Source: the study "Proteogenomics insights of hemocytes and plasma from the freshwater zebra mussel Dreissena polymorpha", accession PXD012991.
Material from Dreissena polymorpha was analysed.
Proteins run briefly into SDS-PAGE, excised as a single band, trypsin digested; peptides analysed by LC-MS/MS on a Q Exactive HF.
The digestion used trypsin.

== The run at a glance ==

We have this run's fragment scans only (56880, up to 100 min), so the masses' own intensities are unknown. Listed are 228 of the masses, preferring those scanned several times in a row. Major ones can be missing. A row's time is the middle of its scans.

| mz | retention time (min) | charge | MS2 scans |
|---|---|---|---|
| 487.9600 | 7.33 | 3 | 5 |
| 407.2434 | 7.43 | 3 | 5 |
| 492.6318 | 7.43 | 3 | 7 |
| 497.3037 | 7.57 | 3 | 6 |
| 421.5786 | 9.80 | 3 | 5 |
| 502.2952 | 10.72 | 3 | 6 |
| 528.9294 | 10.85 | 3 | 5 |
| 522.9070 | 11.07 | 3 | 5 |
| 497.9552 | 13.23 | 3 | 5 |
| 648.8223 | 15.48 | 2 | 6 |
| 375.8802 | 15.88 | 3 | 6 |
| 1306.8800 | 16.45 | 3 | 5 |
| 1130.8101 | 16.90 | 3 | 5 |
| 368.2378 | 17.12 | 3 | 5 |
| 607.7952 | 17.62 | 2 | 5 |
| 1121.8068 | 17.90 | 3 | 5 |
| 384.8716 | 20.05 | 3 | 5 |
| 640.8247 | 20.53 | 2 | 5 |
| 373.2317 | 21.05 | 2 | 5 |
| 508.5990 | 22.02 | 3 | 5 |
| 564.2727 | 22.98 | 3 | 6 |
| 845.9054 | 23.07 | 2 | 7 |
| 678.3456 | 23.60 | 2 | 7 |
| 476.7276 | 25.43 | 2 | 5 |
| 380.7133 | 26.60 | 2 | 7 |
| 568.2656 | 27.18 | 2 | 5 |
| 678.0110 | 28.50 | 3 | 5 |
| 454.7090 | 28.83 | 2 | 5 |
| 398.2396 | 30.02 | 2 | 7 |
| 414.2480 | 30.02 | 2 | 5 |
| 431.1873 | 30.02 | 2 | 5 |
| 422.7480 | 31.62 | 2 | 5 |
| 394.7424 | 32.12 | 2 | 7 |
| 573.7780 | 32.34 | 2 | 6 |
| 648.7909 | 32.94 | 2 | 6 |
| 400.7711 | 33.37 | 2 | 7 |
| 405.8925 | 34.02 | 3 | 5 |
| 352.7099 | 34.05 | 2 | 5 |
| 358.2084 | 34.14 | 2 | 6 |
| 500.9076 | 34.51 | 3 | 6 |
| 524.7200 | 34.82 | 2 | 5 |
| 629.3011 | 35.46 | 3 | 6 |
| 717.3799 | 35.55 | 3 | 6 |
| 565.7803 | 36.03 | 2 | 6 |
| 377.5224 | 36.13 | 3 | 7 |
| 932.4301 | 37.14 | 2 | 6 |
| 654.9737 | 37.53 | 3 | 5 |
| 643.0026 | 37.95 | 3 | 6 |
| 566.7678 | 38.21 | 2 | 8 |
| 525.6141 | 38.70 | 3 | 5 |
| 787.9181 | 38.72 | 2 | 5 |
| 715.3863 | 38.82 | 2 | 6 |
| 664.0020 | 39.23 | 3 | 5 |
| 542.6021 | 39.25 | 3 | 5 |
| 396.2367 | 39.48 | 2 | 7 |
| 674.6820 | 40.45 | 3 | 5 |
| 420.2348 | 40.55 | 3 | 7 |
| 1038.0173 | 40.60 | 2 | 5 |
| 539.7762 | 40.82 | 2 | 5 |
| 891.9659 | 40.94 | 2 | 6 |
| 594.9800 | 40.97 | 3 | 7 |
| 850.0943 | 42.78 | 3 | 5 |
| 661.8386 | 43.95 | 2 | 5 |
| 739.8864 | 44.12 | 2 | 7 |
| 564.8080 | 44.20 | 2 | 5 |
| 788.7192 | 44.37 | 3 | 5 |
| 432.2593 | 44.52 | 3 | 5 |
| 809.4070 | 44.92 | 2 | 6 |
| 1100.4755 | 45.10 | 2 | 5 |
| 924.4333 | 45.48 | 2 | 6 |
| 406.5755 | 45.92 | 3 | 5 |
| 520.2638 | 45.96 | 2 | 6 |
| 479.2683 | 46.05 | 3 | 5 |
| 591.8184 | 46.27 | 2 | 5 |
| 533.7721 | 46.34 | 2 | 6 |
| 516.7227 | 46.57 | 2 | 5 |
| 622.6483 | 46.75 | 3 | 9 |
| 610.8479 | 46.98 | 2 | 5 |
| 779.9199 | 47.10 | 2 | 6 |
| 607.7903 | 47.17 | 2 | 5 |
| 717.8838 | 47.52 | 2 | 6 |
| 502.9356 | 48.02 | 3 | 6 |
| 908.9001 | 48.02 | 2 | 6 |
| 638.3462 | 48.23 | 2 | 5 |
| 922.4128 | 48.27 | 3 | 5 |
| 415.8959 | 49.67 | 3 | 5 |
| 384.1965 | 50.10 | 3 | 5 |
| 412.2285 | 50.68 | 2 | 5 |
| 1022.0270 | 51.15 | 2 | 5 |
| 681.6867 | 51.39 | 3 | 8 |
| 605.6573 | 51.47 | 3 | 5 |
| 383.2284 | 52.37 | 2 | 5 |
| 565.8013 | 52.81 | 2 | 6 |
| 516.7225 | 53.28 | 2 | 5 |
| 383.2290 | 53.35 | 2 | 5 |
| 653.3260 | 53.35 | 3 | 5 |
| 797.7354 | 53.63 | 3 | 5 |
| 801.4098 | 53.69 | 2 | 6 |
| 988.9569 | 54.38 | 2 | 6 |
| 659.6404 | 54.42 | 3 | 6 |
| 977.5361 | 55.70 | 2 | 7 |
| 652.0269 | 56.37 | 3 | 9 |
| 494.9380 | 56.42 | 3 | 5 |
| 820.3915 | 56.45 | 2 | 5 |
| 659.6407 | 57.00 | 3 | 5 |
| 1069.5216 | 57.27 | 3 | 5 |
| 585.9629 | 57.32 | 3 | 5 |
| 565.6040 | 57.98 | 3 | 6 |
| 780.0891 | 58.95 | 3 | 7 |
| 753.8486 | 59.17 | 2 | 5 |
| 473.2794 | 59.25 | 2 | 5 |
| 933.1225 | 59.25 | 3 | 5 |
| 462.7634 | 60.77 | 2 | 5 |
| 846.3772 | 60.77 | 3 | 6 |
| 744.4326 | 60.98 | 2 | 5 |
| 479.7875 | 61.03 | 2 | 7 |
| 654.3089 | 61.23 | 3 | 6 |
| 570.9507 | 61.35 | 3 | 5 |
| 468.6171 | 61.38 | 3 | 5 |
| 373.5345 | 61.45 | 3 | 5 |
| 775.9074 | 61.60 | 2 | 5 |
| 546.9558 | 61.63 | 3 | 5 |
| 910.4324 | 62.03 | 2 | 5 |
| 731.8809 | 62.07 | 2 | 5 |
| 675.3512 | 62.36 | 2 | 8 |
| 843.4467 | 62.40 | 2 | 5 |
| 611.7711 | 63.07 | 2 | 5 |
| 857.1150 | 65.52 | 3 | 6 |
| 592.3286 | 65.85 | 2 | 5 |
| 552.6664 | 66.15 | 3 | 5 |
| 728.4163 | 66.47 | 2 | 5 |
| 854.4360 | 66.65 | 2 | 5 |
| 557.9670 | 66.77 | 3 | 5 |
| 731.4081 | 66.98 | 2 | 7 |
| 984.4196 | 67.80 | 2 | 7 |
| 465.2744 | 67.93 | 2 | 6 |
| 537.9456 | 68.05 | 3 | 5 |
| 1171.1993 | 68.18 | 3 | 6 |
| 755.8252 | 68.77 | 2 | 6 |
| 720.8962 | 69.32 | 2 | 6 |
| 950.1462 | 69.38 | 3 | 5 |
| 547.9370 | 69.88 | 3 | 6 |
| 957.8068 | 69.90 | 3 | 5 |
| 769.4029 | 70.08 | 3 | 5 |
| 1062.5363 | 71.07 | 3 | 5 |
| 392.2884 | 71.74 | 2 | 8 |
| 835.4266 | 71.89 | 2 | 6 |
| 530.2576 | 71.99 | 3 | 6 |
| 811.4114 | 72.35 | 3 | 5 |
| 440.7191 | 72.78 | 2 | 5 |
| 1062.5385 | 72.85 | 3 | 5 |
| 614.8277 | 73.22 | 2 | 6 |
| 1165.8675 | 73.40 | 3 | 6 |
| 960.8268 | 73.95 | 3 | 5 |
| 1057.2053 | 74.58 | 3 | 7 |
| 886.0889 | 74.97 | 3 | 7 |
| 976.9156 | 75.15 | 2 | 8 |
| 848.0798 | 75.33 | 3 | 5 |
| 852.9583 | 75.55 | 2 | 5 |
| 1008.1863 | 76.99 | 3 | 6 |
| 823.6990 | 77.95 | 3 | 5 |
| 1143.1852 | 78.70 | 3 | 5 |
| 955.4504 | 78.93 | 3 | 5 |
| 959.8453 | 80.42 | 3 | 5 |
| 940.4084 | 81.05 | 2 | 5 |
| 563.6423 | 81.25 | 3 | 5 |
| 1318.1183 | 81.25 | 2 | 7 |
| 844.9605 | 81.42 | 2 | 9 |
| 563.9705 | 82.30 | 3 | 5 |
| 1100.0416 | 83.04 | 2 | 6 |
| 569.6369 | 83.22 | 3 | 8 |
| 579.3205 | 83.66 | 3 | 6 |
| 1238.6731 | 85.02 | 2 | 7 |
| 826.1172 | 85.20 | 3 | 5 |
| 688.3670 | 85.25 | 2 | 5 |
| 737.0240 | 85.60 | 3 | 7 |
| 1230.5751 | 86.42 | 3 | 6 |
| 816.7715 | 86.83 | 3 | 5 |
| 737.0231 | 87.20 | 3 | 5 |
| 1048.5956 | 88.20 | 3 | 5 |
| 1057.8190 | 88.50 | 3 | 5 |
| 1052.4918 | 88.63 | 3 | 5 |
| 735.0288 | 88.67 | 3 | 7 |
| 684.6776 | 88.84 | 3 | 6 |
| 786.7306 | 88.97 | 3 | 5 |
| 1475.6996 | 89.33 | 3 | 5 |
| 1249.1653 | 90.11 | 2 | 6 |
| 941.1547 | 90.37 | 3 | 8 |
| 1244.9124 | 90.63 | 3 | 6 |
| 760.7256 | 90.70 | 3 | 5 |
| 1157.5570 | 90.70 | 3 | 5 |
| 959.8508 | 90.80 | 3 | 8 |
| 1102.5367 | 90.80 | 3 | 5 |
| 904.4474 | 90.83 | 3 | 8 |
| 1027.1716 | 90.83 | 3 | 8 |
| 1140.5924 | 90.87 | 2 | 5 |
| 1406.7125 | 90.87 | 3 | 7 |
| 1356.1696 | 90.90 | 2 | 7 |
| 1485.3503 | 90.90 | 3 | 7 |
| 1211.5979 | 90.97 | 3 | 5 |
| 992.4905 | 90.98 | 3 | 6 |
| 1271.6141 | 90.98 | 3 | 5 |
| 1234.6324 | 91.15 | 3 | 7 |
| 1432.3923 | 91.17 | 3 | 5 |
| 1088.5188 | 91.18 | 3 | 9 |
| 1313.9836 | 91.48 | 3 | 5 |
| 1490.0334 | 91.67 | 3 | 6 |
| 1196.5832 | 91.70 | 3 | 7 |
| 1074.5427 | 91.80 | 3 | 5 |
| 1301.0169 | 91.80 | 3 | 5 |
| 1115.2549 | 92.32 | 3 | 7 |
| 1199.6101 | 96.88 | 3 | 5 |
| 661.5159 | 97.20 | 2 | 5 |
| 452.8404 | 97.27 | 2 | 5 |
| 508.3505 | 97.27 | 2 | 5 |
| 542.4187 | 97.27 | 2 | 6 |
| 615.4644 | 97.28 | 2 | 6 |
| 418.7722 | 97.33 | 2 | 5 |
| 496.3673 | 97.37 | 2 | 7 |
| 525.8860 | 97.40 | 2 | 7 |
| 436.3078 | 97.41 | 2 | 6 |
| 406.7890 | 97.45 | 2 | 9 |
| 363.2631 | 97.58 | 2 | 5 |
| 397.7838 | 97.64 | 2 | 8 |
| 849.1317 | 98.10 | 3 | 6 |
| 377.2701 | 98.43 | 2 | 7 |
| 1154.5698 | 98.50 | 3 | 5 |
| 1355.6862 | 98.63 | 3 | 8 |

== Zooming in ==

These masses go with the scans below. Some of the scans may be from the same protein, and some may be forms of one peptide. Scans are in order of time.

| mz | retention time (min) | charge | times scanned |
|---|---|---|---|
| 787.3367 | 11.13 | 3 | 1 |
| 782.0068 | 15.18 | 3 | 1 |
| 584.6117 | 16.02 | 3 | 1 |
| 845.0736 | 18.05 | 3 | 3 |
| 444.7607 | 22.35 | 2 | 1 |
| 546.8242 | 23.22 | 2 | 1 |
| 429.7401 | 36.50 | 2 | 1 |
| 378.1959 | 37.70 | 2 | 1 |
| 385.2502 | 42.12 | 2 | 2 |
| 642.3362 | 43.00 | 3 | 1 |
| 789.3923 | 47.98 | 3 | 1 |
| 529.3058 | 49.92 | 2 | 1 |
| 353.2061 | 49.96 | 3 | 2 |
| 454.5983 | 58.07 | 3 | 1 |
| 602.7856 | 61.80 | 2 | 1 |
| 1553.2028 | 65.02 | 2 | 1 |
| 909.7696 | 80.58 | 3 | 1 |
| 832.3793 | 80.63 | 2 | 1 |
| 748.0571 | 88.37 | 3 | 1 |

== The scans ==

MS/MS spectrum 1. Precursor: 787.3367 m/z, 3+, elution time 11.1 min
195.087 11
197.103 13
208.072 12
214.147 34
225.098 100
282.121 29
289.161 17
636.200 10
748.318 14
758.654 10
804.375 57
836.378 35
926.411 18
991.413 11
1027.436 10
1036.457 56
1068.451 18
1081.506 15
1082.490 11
First choice: SHGYEDTRPGDM[Oxidation]HGEEKENR
Conf.: 90%
Ion assignments: [(195.087, "internal HG"), (197.103, "a2"), (225.098, "b2"), (282.121, "b3"), (289.161, "y2"), (804.375, "y6"), (836.378, "y14²⁺"), (1036.457, "y18-CH4SO²⁺"), (1068.451, "y18²⁺"), (1081.506, "y9-CH4SO")]

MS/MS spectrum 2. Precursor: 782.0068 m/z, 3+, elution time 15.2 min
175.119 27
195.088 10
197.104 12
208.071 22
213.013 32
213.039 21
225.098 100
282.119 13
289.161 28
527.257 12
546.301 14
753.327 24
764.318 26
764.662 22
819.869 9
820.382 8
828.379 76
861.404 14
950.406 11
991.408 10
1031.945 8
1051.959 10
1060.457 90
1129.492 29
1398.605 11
Relative to scan 1, this peptide measures about 15.99 Da lighter. The peaks in common include scan 1's b2, b3 and y2. Shifted by that mass, divided by the ion's charge: that scan's y14²⁺ to 828.379, y18²⁺ to 1060.457.
First choice: SHGYEDTRPGDMHGEEKENR
Conf.: 99%
Ion assignments: [(175.119, "y1"), (195.088, "internal HG"), (197.104, "a2"), (225.098, "b2"), (282.119, "b3"), (289.161, "y2"), (546.301, "y4"), (819.869, "y14-NH3²⁺"), (828.379, "y14²⁺"), (861.404, "y7"), (950.406, "y16²⁺"), (1031.945, "y17²⁺"), (1060.457, "y18²⁺"), (1398.605, "y12")]

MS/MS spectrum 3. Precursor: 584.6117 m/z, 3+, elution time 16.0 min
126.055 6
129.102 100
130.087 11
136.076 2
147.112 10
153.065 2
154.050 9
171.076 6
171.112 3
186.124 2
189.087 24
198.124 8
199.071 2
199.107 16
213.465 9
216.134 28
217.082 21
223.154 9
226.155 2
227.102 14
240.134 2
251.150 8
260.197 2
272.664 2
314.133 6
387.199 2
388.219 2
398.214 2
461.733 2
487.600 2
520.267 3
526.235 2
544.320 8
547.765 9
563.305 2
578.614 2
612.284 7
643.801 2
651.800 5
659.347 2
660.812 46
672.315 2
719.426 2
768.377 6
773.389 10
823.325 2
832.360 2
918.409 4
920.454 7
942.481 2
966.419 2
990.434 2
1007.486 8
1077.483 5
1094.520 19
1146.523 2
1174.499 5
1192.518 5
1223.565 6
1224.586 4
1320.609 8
First choice: SESKPESSFNDRGPSK
Conf.: 99%
Ion assignments: [(129.102, "y1-H2O"), (130.087, "y1-NH3"), (147.112, "y1"), (189.087, "a2"), (199.071, "b2-H2O"), (199.107, "internal PE-CO"), (216.134, "y2-H2O"), (217.082, "b2"), (226.155, "internal KP"), (227.102, "internal PE"), (272.664, "y5²⁺"), (314.133, "internal PES"), (387.199, "y7²⁺"), (388.219, "y4"), (398.214, "internal RGPS"), (544.320, "y5"), (547.765, "y10²⁺"), (578.614, "prec-H2O³⁺"), (612.284, "y11²⁺"), (651.800, "y12-H2O²⁺"), (659.347, "y6"), (660.812, "y12²⁺"), (768.377, "y14²⁺"), (773.389, "y7"), (832.360, "b8"), (920.454, "y8"), (1007.486, "y9"), (1077.483, "y10-NH3"), (1094.520, "y10"), (1223.565, "y11"), (1320.609, "y12")]

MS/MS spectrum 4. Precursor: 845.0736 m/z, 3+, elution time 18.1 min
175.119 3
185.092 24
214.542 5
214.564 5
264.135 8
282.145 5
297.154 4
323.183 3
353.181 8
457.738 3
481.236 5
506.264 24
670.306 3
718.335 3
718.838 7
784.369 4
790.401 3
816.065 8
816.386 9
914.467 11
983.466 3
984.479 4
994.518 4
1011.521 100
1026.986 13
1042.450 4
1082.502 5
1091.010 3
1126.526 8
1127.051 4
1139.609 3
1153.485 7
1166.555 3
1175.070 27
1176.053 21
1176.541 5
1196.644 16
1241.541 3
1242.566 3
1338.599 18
First choice: SPPAQSGNSETGSHGKPPAEVTNQR
Conf.: 90%
Ion assignments: [(175.119, "y1"), (185.092, "b2"), (264.135, "b3-H2O"), (282.145, "b3"), (297.154, "internal PAQ"), (323.183, "internal HGK"), (353.181, "b4"), (457.738, "y8²⁺"), (481.236, "b5"), (506.264, "y9²⁺"), (816.065, "y24³⁺"), (914.467, "y8"), (983.466, "y19²⁺"), (1011.521, "y9"), (1026.986, "y20²⁺"), (1082.502, "y21-NH3²⁺"), (1091.010, "y21²⁺"), (1126.526, "y22²⁺"), (1139.609, "y10"), (1166.555, "y23-NH3²⁺"), (1175.070, "y23²⁺"), (1196.644, "y11")]

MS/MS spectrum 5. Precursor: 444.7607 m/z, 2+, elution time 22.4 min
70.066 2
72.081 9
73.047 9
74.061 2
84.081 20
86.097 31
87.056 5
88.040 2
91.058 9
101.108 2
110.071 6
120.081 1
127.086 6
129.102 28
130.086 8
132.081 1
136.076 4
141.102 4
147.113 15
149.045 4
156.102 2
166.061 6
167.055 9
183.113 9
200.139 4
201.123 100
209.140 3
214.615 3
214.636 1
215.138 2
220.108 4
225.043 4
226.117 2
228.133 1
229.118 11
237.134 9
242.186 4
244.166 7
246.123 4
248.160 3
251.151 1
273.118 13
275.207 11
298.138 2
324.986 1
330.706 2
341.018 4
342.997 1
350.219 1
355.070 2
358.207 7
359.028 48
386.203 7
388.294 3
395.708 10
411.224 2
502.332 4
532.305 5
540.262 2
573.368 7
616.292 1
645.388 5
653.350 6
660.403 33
First choice: DLSANIKK
Conf.: 99%
Ion assignments: [(84.081, "imm(K-NH3)"), (86.097, "imm(L/I)"), (87.056, "imm(N)"), (88.040, "a1"), (101.108, "imm(K)"), (129.102, "y1-H2O"), (130.086, "y1-NH3"), (147.113, "y1"), (200.139, "internal NI-CO"), (201.123, "a2"), (228.133, "internal NI"), (229.118, "b2"), (242.186, "internal IK"), (273.118, "internal SAN"), (275.207, "y2"), (298.138, "b3-H2O"), (330.706, "y6²⁺"), (386.203, "internal LSAN"), (388.294, "y3"), (502.332, "y4"), (573.368, "y5"), (660.403, "y6")]

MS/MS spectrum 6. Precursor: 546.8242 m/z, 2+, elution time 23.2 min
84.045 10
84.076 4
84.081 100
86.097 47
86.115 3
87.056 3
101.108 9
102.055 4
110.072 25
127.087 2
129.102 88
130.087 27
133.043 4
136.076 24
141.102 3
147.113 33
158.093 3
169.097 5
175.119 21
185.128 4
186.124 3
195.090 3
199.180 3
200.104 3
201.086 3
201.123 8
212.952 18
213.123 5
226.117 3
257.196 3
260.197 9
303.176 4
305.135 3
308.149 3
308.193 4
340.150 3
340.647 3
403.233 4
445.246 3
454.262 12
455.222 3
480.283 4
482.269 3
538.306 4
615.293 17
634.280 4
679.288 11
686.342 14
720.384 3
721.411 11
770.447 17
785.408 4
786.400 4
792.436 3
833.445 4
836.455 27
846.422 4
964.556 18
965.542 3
First choice: KKDLQGYLK
Conf.: 99%
Ion assignments: [(84.045, "imm(Q-NH3)"), (84.081, "imm(K-NH3)"), (86.097, "imm(L/I)"), (101.108, "a1"), (129.102, "y1-H2O"), (130.087, "y1-NH3"), (136.076, "imm(Y)"), (147.113, "y1"), (257.196, "b2"), (260.197, "y2"), (480.283, "y4"), (538.306, "prec-NH3²⁺"), (721.411, "y6"), (833.445, "b7"), (836.455, "y7"), (964.556, "y8")]

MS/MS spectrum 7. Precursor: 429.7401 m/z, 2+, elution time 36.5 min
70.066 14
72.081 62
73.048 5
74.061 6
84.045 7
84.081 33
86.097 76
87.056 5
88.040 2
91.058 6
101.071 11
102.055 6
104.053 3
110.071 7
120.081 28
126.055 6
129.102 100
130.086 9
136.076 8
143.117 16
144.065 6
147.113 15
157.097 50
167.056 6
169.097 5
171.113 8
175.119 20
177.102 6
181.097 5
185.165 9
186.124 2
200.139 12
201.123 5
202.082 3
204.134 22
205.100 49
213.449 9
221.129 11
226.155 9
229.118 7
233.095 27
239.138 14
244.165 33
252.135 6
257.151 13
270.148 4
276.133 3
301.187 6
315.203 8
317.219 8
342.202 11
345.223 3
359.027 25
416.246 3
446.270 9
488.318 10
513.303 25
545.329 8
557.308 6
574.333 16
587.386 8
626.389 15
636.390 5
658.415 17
First choice: TMLPTAPK
Conf.: 99%
Ion assignments: [(70.066, "imm(P)"), (74.061, "a1"), (84.081, "imm(K-NH3)"), (86.097, "imm(L/I)"), (104.053, "imm(M)"), (129.102, "y1-H2O"), (130.086, "y1-NH3"), (147.113, "y1"), (205.100, "a2"), (226.155, "y2-H2O"), (233.095, "b2"), (244.165, "y2"), (315.203, "y3"), (416.246, "y4"), (513.303, "y5"), (626.389, "y6")]

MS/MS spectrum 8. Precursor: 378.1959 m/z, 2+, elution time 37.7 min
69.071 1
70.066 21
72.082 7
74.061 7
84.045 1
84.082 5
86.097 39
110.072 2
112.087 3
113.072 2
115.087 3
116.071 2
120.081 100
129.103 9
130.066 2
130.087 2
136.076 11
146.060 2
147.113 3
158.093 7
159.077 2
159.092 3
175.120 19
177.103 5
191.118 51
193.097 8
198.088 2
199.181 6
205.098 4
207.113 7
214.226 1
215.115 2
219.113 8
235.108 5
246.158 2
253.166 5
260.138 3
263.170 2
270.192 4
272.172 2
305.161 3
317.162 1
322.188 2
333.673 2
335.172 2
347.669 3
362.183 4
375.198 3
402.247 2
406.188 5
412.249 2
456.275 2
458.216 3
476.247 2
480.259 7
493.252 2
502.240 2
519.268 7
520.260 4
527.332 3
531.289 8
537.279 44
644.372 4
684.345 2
First choice: AFGTGFR
Conf.: 98%
Ion assignments: [(74.061, "imm(T)"), (112.087, "imm(R-NH3)"), (120.081, "imm(F)"), (158.093, "y1-NH3"), (159.077, "internal GT"), (175.120, "y1"), (177.103, "internal FG-CO"), (191.118, "a2"), (205.098, "internal FG"), (219.113, "b2"), (260.138, "y5-H2O²⁺"), (305.161, "y2-NH3"), (322.188, "y2"), (333.673, "y6-H2O²⁺"), (362.183, "y3-NH3"), (480.259, "y4"), (519.268, "y5-H2O"), (537.279, "y5"), (684.345, "y6")]

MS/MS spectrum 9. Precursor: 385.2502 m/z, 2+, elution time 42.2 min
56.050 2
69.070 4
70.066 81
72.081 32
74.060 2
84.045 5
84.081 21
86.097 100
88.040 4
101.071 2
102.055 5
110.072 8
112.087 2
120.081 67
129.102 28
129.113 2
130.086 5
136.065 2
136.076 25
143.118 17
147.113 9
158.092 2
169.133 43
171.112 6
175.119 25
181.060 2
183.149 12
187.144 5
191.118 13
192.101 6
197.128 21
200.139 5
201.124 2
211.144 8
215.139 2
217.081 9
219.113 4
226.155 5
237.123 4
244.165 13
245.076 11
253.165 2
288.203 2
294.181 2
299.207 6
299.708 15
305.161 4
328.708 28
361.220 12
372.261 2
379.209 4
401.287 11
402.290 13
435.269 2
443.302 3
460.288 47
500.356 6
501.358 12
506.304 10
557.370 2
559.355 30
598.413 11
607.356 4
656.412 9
First choice: LPVVSVR
Conf.: 90%
Ion assignments: [(70.066, "imm(P)"), (72.081, "imm(V)"), (86.097, "imm(L/I)"), (112.087, "imm(R-NH3)"), (129.113, "imm(R)"), (158.092, "y1-NH3"), (169.133, "internal PV-CO"), (175.119, "y1"), (183.149, "a2"), (197.128, "internal PV"), (211.144, "b2"), (328.708, "y6²⁺"), (361.220, "y3"), (460.288, "y4"), (559.355, "y5"), (656.412, "y6")]

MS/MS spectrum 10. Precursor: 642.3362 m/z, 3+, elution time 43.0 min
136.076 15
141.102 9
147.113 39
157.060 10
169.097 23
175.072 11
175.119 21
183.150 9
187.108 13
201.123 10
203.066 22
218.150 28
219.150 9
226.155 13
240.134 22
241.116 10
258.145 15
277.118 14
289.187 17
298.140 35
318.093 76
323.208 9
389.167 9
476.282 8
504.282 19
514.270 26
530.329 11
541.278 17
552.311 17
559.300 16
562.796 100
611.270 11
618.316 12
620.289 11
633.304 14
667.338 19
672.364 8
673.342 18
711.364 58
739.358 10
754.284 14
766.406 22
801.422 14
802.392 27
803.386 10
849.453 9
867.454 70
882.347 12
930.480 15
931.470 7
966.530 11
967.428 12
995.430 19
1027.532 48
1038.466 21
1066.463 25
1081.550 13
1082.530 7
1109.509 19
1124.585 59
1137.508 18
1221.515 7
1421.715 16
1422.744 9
First choice: KEFVPAEPPKENPWTR
Conf.: 99%
Ion assignments: [(141.102, "internal PA-CO"), (169.097, "internal PA"), (175.119, "y1"), (226.155, "internal PK"), (240.134, "b2-H2O"), (241.116, "b2-NH3"), (258.145, "b2"), (277.118, "internal EF"), (298.140, "internal PAE"), (323.208, "internal PPK"), (504.282, "b4"), (514.270, "y8²⁺"), (559.300, "y4"), (562.796, "y9²⁺"), (618.316, "b11-NH3²⁺"), (673.342, "y5"), (711.364, "y12²⁺"), (801.422, "b7"), (802.392, "y6"), (930.480, "y7"), (1027.532, "y8"), (1124.585, "y9"), (1421.715, "y12")]

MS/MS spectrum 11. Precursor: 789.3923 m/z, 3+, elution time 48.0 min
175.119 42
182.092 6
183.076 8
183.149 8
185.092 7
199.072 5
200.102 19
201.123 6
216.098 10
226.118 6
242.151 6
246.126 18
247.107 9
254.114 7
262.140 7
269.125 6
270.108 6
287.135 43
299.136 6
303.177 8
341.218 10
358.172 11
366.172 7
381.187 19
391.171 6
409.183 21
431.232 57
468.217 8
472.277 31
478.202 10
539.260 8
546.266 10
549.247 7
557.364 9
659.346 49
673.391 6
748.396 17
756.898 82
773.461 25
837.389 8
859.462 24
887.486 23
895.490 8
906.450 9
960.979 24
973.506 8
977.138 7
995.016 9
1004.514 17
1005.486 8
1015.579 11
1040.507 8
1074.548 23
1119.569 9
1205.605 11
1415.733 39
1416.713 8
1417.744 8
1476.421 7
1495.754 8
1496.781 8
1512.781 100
First choice: SAQASPSSHPPLMTNTVLDQQR at M+1
Conf.: 99%
Ion assignments: [(175.119, "y1"), (185.092, "internal SP"), (200.102, "internal AQ"), (201.123, "internal TV"), (216.098, "internal TN"), (269.125, "b3-H2O"), (270.108, "b3-NH3"), (287.135, "b3"), (303.177, "y2"), (358.172, "b4"), (409.183, "internal PSSH"), (431.232, "y3"), (546.266, "y4"), (659.346, "y5"), (756.898, "y13²⁺"), (859.462, "y7"), (960.979, "y17²⁺"), (973.506, "y8"), (1074.548, "y9"), (1205.605, "y10"), (1415.733, "y12"), (1495.754, "y13-NH3"), (1512.781, "y13")]

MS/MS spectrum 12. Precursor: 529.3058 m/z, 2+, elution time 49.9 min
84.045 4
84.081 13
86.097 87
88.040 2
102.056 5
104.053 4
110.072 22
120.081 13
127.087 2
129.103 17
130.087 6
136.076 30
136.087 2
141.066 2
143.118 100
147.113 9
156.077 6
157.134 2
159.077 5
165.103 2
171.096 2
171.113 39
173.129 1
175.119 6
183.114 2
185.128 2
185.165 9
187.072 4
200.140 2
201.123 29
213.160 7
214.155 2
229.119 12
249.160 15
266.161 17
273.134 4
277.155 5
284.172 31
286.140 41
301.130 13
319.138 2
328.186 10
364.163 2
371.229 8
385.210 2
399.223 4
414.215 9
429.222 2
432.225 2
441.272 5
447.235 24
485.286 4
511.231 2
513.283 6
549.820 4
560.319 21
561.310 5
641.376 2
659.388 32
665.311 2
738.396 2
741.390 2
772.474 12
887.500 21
First choice: GLDIVIYHK
Conf.: 99%
Ion assignments: [(84.081, "imm(K-NH3)"), (86.097, "imm(L/I)"), (88.040, "imm(D)"), (110.072, "imm(H)"), (129.103, "y1-H2O"), (130.087, "y1-NH3"), (136.076, "imm(Y)"), (143.118, "a2"), (147.113, "y1"), (171.113, "b2"), (185.165, "internal IV-CO"), (201.123, "internal LD-CO"), (213.160, "internal IV"), (229.119, "internal LD"), (249.160, "internal IY-CO"), (266.161, "y2-H2O"), (273.134, "internal YH-CO"), (277.155, "internal IY"), (284.172, "y2"), (286.140, "b3"), (301.130, "internal YH"), (328.186, "internal DIV"), (371.229, "a4"), (399.223, "b4"), (414.215, "internal IYH"), (429.222, "y3-H2O"), (441.272, "internal LDIV"), (447.235, "y3"), (513.283, "internal VIYH"), (560.319, "y4"), (659.388, "y5"), (772.474, "y6"), (887.500, "y7")]

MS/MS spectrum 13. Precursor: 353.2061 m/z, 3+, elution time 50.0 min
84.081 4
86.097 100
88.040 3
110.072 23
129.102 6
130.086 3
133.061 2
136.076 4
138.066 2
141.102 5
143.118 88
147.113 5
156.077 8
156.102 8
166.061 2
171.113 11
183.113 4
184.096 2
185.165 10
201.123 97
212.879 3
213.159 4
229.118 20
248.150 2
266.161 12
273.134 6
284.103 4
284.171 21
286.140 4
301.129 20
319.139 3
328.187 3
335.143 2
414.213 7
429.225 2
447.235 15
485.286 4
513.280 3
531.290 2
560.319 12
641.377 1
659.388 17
The same neutral mass as scan 12, in a different charge state and at about the same time. The peaks in common include that scan's b2, b3, y1, y2, y3, y4 and y5.
First choice: GLDIVIYHK
Conf.: 99%
Ion assignments: [(84.081, "imm(K-NH3)"), (86.097, "imm(L/I)"), (88.040, "imm(D)"), (110.072, "imm(H)"), (129.102, "y1-H2O"), (130.086, "y1-NH3"), (136.076, "imm(Y)"), (143.118, "a2"), (147.113, "y1"), (171.113, "b2"), (185.165, "internal IV-CO"), (201.123, "internal LD-CO"), (213.159, "internal IV"), (229.118, "internal LD"), (266.161, "y2-H2O"), (273.134, "internal YH-CO"), (284.171, "y2"), (286.140, "b3"), (301.129, "internal YH"), (328.187, "internal DIV"), (414.213, "internal IYH"), (429.225, "y3-H2O"), (447.235, "y3"), (513.280, "internal VIYH"), (560.319, "y4"), (659.388, "y5")]

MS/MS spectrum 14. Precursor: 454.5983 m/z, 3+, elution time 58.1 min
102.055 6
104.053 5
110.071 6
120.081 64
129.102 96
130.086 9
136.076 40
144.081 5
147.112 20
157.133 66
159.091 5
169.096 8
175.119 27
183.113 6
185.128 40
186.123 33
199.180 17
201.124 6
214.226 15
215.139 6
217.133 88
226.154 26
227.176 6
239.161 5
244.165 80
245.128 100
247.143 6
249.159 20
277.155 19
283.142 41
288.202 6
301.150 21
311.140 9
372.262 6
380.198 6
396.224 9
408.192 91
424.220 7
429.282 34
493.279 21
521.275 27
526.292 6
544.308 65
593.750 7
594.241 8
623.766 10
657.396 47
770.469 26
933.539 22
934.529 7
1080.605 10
First choice: IAPFYIIDGKPK
Conf.: 99%
Ion assignments: [(120.081, "imm(F)"), (129.102, "y1-H2O"), (130.086, "y1-NH3"), (136.076, "imm(Y)"), (147.112, "y1"), (157.133, "a2"), (169.096, "internal AP"), (185.128, "b2"), (186.123, "internal GK"), (199.180, "internal II-CO"), (217.133, "internal PF-CO"), (226.154, "y2-H2O"), (227.176, "internal II"), (244.165, "y2"), (245.128, "internal PF"), (249.159, "internal YI-CO"), (277.155, "internal YI"), (283.142, "internal FY-CO"), (301.150, "internal DGK"), (311.140, "internal FY"), (372.262, "y3"), (408.192, "internal PFY"), (424.220, "internal FYI"), (429.282, "y4"), (521.275, "internal PFYI"), (526.292, "y5-H2O"), (544.308, "y5"), (657.396, "y6"), (770.469, "y7"), (933.539, "y8"), (1080.605, "y9")]

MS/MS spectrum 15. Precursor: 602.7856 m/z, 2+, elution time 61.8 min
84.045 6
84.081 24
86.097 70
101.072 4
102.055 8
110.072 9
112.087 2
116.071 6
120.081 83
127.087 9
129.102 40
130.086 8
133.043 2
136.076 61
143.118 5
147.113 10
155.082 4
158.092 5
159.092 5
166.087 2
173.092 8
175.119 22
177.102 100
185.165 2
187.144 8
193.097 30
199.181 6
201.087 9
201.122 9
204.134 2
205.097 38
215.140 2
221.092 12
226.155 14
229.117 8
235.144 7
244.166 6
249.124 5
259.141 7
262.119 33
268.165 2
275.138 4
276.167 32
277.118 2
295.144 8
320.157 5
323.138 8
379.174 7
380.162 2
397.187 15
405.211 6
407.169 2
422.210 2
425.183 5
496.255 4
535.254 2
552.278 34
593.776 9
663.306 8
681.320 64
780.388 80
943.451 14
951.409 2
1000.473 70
First choice: GFGYVEFETR
Conf.: 99%
Ion assignments: [(84.045, "imm(E-H2O)"), (102.055, "imm(E)"), (112.087, "imm(R-NH3)"), (120.081, "imm(F)"), (136.076, "imm(Y)"), (158.092, "y1-NH3"), (175.119, "y1"), (177.102, "a2"), (193.097, "internal GY-CO"), (201.122, "internal VE-CO"), (205.097, "b2"), (221.092, "internal GY"), (229.117, "internal VE"), (249.124, "internal EF-CO"), (259.141, "y2-NH3"), (262.119, "b3"), (276.167, "y2"), (277.118, "internal EF"), (397.187, "a4"), (405.211, "y3"), (407.169, "b4-H2O"), (425.183, "b4"), (535.254, "y4-NH3"), (552.278, "y4"), (593.776, "prec-H2O²⁺"), (663.306, "y5-H2O"), (681.320, "y5"), (780.388, "y6"), (943.451, "y7"), (1000.473, "y8")]

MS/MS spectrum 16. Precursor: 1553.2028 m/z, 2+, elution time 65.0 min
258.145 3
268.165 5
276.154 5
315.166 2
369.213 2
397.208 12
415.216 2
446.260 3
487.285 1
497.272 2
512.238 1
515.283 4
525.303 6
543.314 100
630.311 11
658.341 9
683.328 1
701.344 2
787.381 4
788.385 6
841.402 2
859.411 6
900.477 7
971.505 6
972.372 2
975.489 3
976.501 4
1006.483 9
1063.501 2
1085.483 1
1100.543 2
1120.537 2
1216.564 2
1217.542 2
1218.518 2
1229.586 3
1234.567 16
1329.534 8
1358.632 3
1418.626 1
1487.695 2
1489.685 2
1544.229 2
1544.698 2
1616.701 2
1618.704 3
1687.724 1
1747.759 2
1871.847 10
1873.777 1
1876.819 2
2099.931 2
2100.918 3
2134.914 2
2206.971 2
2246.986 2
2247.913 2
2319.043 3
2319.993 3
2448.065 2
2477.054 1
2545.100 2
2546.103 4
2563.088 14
First choice: KGESIDASAFGGNPSAEEEEEALEDPGLEK
Conf.: 99%
Ion assignments: [(258.145, "y2-H2O"), (268.165, "internal PGL"), (276.154, "y2"), (315.166, "b3"), (397.208, "internal PGLE"), (446.260, "y4"), (487.285, "a5"), (497.272, "b5-H2O"), (515.283, "b5"), (525.303, "y5-H2O"), (543.314, "y5"), (630.311, "b6"), (658.341, "y6"), (683.328, "b7-H2O"), (701.344, "b7"), (787.381, "y7"), (788.385, "b8"), (841.402, "b9-H2O"), (859.411, "b9"), (900.477, "y8"), (971.505, "y9"), (1006.483, "b10"), (1063.501, "b11"), (1100.543, "y10"), (1120.537, "b12"), (1216.564, "b13-H2O"), (1217.542, "b13-NH3"), (1229.586, "y11"), (1234.567, "b13"), (1358.632, "y12"), (1487.695, "y13"), (1489.685, "b16"), (1544.698, "prec-NH3²⁺"), (1616.701, "y14"), (1618.704, "b17"), (1687.724, "y15"), (1747.759, "b18"), (1871.847, "y17"), (1876.819, "b19"), (2099.931, "y20"), (2100.918, "y20 M+1"), (2134.914, "b21"), (2246.986, "y21"), (2319.043, "b23"), (2448.065, "b24"), (2545.100, "b25-H2O"), (2546.103, "b25-NH3"), (2563.088, "b25")]

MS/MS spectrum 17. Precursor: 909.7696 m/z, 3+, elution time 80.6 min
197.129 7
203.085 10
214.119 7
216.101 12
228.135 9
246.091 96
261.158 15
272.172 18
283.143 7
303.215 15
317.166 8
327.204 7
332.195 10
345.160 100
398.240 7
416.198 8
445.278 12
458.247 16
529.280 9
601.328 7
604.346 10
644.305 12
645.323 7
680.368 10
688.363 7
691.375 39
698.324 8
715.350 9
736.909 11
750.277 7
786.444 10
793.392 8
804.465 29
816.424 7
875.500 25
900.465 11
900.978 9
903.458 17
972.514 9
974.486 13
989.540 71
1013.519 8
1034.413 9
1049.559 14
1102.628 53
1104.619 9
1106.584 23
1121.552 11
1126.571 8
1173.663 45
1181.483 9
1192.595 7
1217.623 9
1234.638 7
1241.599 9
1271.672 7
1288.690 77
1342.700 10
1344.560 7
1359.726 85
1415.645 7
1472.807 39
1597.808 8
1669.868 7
First choice: MALTDFLSDEAGNQQGPGTSYVLANK
Conf.: 90%
Ion assignments: [(203.085, "b2"), (261.158, "y2"), (332.195, "y3"), (445.278, "y4"), (1049.559, "y10"), (1106.584, "y11"), (1217.623, "y12-NH3"), (1234.638, "y12")]

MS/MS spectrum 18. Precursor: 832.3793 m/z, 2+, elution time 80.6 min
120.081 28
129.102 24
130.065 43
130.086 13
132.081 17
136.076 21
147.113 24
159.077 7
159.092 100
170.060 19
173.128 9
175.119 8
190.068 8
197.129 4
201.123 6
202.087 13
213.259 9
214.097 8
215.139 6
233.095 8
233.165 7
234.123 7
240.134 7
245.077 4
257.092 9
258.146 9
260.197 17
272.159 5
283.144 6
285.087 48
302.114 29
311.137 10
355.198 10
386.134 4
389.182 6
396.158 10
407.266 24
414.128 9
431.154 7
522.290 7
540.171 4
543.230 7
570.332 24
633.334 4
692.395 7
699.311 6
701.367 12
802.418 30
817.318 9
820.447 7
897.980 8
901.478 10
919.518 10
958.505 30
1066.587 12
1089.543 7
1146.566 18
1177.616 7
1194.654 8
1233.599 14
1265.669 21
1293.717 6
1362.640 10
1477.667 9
First choice: WDESGMGVTMYFIK
Conf.: 99%
Ion assignments: [(120.081, "imm(F)"), (129.102, "y1-H2O"), (130.086, "y1-NH3"), (136.076, "imm(Y)"), (147.113, "y1"), (159.092, "imm(W)"), (173.128, "internal VT-CO"), (201.123, "internal VT"), (233.095, "internal TM"), (240.134, "internal GVT-H2O"), (245.077, "internal DE"), (258.146, "internal GVT"), (260.197, "y2"), (283.144, "internal YF-CO"), (302.114, "b2"), (311.137, "internal YF"), (389.182, "internal MGVT"), (396.158, "internal TMY"), (407.266, "y3"), (431.154, "b3"), (543.230, "internal TMYF"), (570.332, "y4"), (701.367, "y5"), (802.418, "y6"), (901.478, "y7"), (958.505, "y8"), (1089.543, "y9"), (1146.566, "y10"), (1233.599, "y11"), (1362.640, "y12"), (1477.667, "y13")]

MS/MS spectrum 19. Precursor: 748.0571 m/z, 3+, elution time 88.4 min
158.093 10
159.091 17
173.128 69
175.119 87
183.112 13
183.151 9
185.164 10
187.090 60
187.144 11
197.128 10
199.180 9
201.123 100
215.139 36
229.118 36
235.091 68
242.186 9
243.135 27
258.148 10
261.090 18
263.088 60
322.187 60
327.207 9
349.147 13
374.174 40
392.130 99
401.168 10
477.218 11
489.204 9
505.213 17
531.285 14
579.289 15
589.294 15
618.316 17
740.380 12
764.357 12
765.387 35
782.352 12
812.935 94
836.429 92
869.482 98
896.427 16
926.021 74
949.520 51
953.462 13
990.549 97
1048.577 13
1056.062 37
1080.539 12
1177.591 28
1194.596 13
First choice: MMEILEERSLSFMFPLLR
Conf.: 90%
Ion assignments: [(158.093, "y1-NH3"), (173.128, "internal SL-CO"), (175.119, "y1"), (183.112, "internal SL-H2O"), (201.123, "internal SL"), (215.139, "internal EI-CO"), (235.091, "a2"), (243.135, "internal EI"), (261.090, "internal ME"), (263.088, "b2"), (374.174, "internal MEI"), (392.130, "b3"), (505.213, "b4"), (812.935, "y13²⁺"), (869.482, "y14²⁺"), (926.021, "y15²⁺"), (990.549, "y16²⁺"), (1056.062, "y17²⁺")]

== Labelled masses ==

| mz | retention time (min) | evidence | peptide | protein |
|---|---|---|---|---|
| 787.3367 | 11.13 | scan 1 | SHGYEDTRPGDM[Oxidation]HGEEKENR | RRM domain-containing protein (A0A9D4BQJ2) |
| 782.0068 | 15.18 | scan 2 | SHGYEDTRPGDMHGEEKENR | RRM domain-containing protein (A0A9D4BQJ2) |
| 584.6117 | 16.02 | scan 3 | SESKPESSFNDRGPSK | RRM domain-containing protein (A0A9D4BQJ2) |
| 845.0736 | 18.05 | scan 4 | SPPAQSGNSETGSHGKPPAEVTNQR | RRM domain-containing protein (A0A9D4BQJ2) |
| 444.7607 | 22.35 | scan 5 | DLSANIKK | TCTP domain-containing protein (A0A9D4G983) |
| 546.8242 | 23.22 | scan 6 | KKDLQGYLK | TCTP domain-containing protein (A0A9D4G983) |
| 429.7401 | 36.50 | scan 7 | TMLPTAPK | RRM domain-containing protein (A0A9D4BQJ2) |
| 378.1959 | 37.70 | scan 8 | AFGTGFR | RRM domain-containing protein (A0A9D4BQJ2) |
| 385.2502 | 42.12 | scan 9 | LPVVSVR | RRM domain-containing protein (A0A9D4BQJ2) |
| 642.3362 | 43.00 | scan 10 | KEFVPAEPPKENPWTR | RRM domain-containing protein (A0A9D4BQJ2) |
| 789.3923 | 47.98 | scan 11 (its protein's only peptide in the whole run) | SAQASPSSHPPLMTNTVLDQQR at M+1 | MI domain-containing protein (A0A9D4S073) (rests on one peptide) |
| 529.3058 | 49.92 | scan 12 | GLDIVIYHK | TCTP domain-containing protein (A0A9D4G983) |
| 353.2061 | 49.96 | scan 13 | GLDIVIYHK | TCTP domain-containing protein (A0A9D4G983) |
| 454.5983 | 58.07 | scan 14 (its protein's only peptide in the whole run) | IAPFYIIDGKPK | Uncharacterized protein (A0A9D4N3P1) (rests on one peptide) |
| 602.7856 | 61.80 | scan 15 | GFGYVEFETR | RRM domain-containing protein (A0A9D4BQJ2) |
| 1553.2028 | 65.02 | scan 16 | KGESIDASAFGGNPSAEEEEEALEDPGLEK | TCTP domain-containing protein (A0A9D4G983) |
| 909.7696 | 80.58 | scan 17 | MALTDFLSDEAGNQQGPGTSYVLANK | RRM domain-containing protein (A0A9D4BQJ2) |
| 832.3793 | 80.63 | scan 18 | WDESGMGVTMYFIK | TCTP domain-containing protein (A0A9D4G983) |
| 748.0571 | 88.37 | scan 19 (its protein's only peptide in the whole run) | MMEILEERSLSFMFPLLR | MI domain-containing protein (A0A9D4S073) (rests on one peptide) |

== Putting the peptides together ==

- Scans 1, 2, 3, 4, 7, 8, 9, 10, 15 and 17: 9 peptides of RRM domain-containing protein (DPMN_076466, A0A9D4BQJ2). These scans cover residues 14-39, 67-74, 114-120, 130-139, 197-212, 322-328, 464-483, 595-619 and 644-659 of its 729 residues.
- Scans 5, 6, 12, 13, 16 and 18: 5 peptides of TCTP domain-containing protein (DPMN_139283, A0A9D4G983). These scans cover residues 39-77, 88-96, 122-129 and 160-173 of its 181 residues.
- Scans 11 and 19: 2 peptides of MI domain-containing protein (DPMN_009595, A0A9D4S073). These scans cover residues 372-393 and 603-620 of its 913 residues.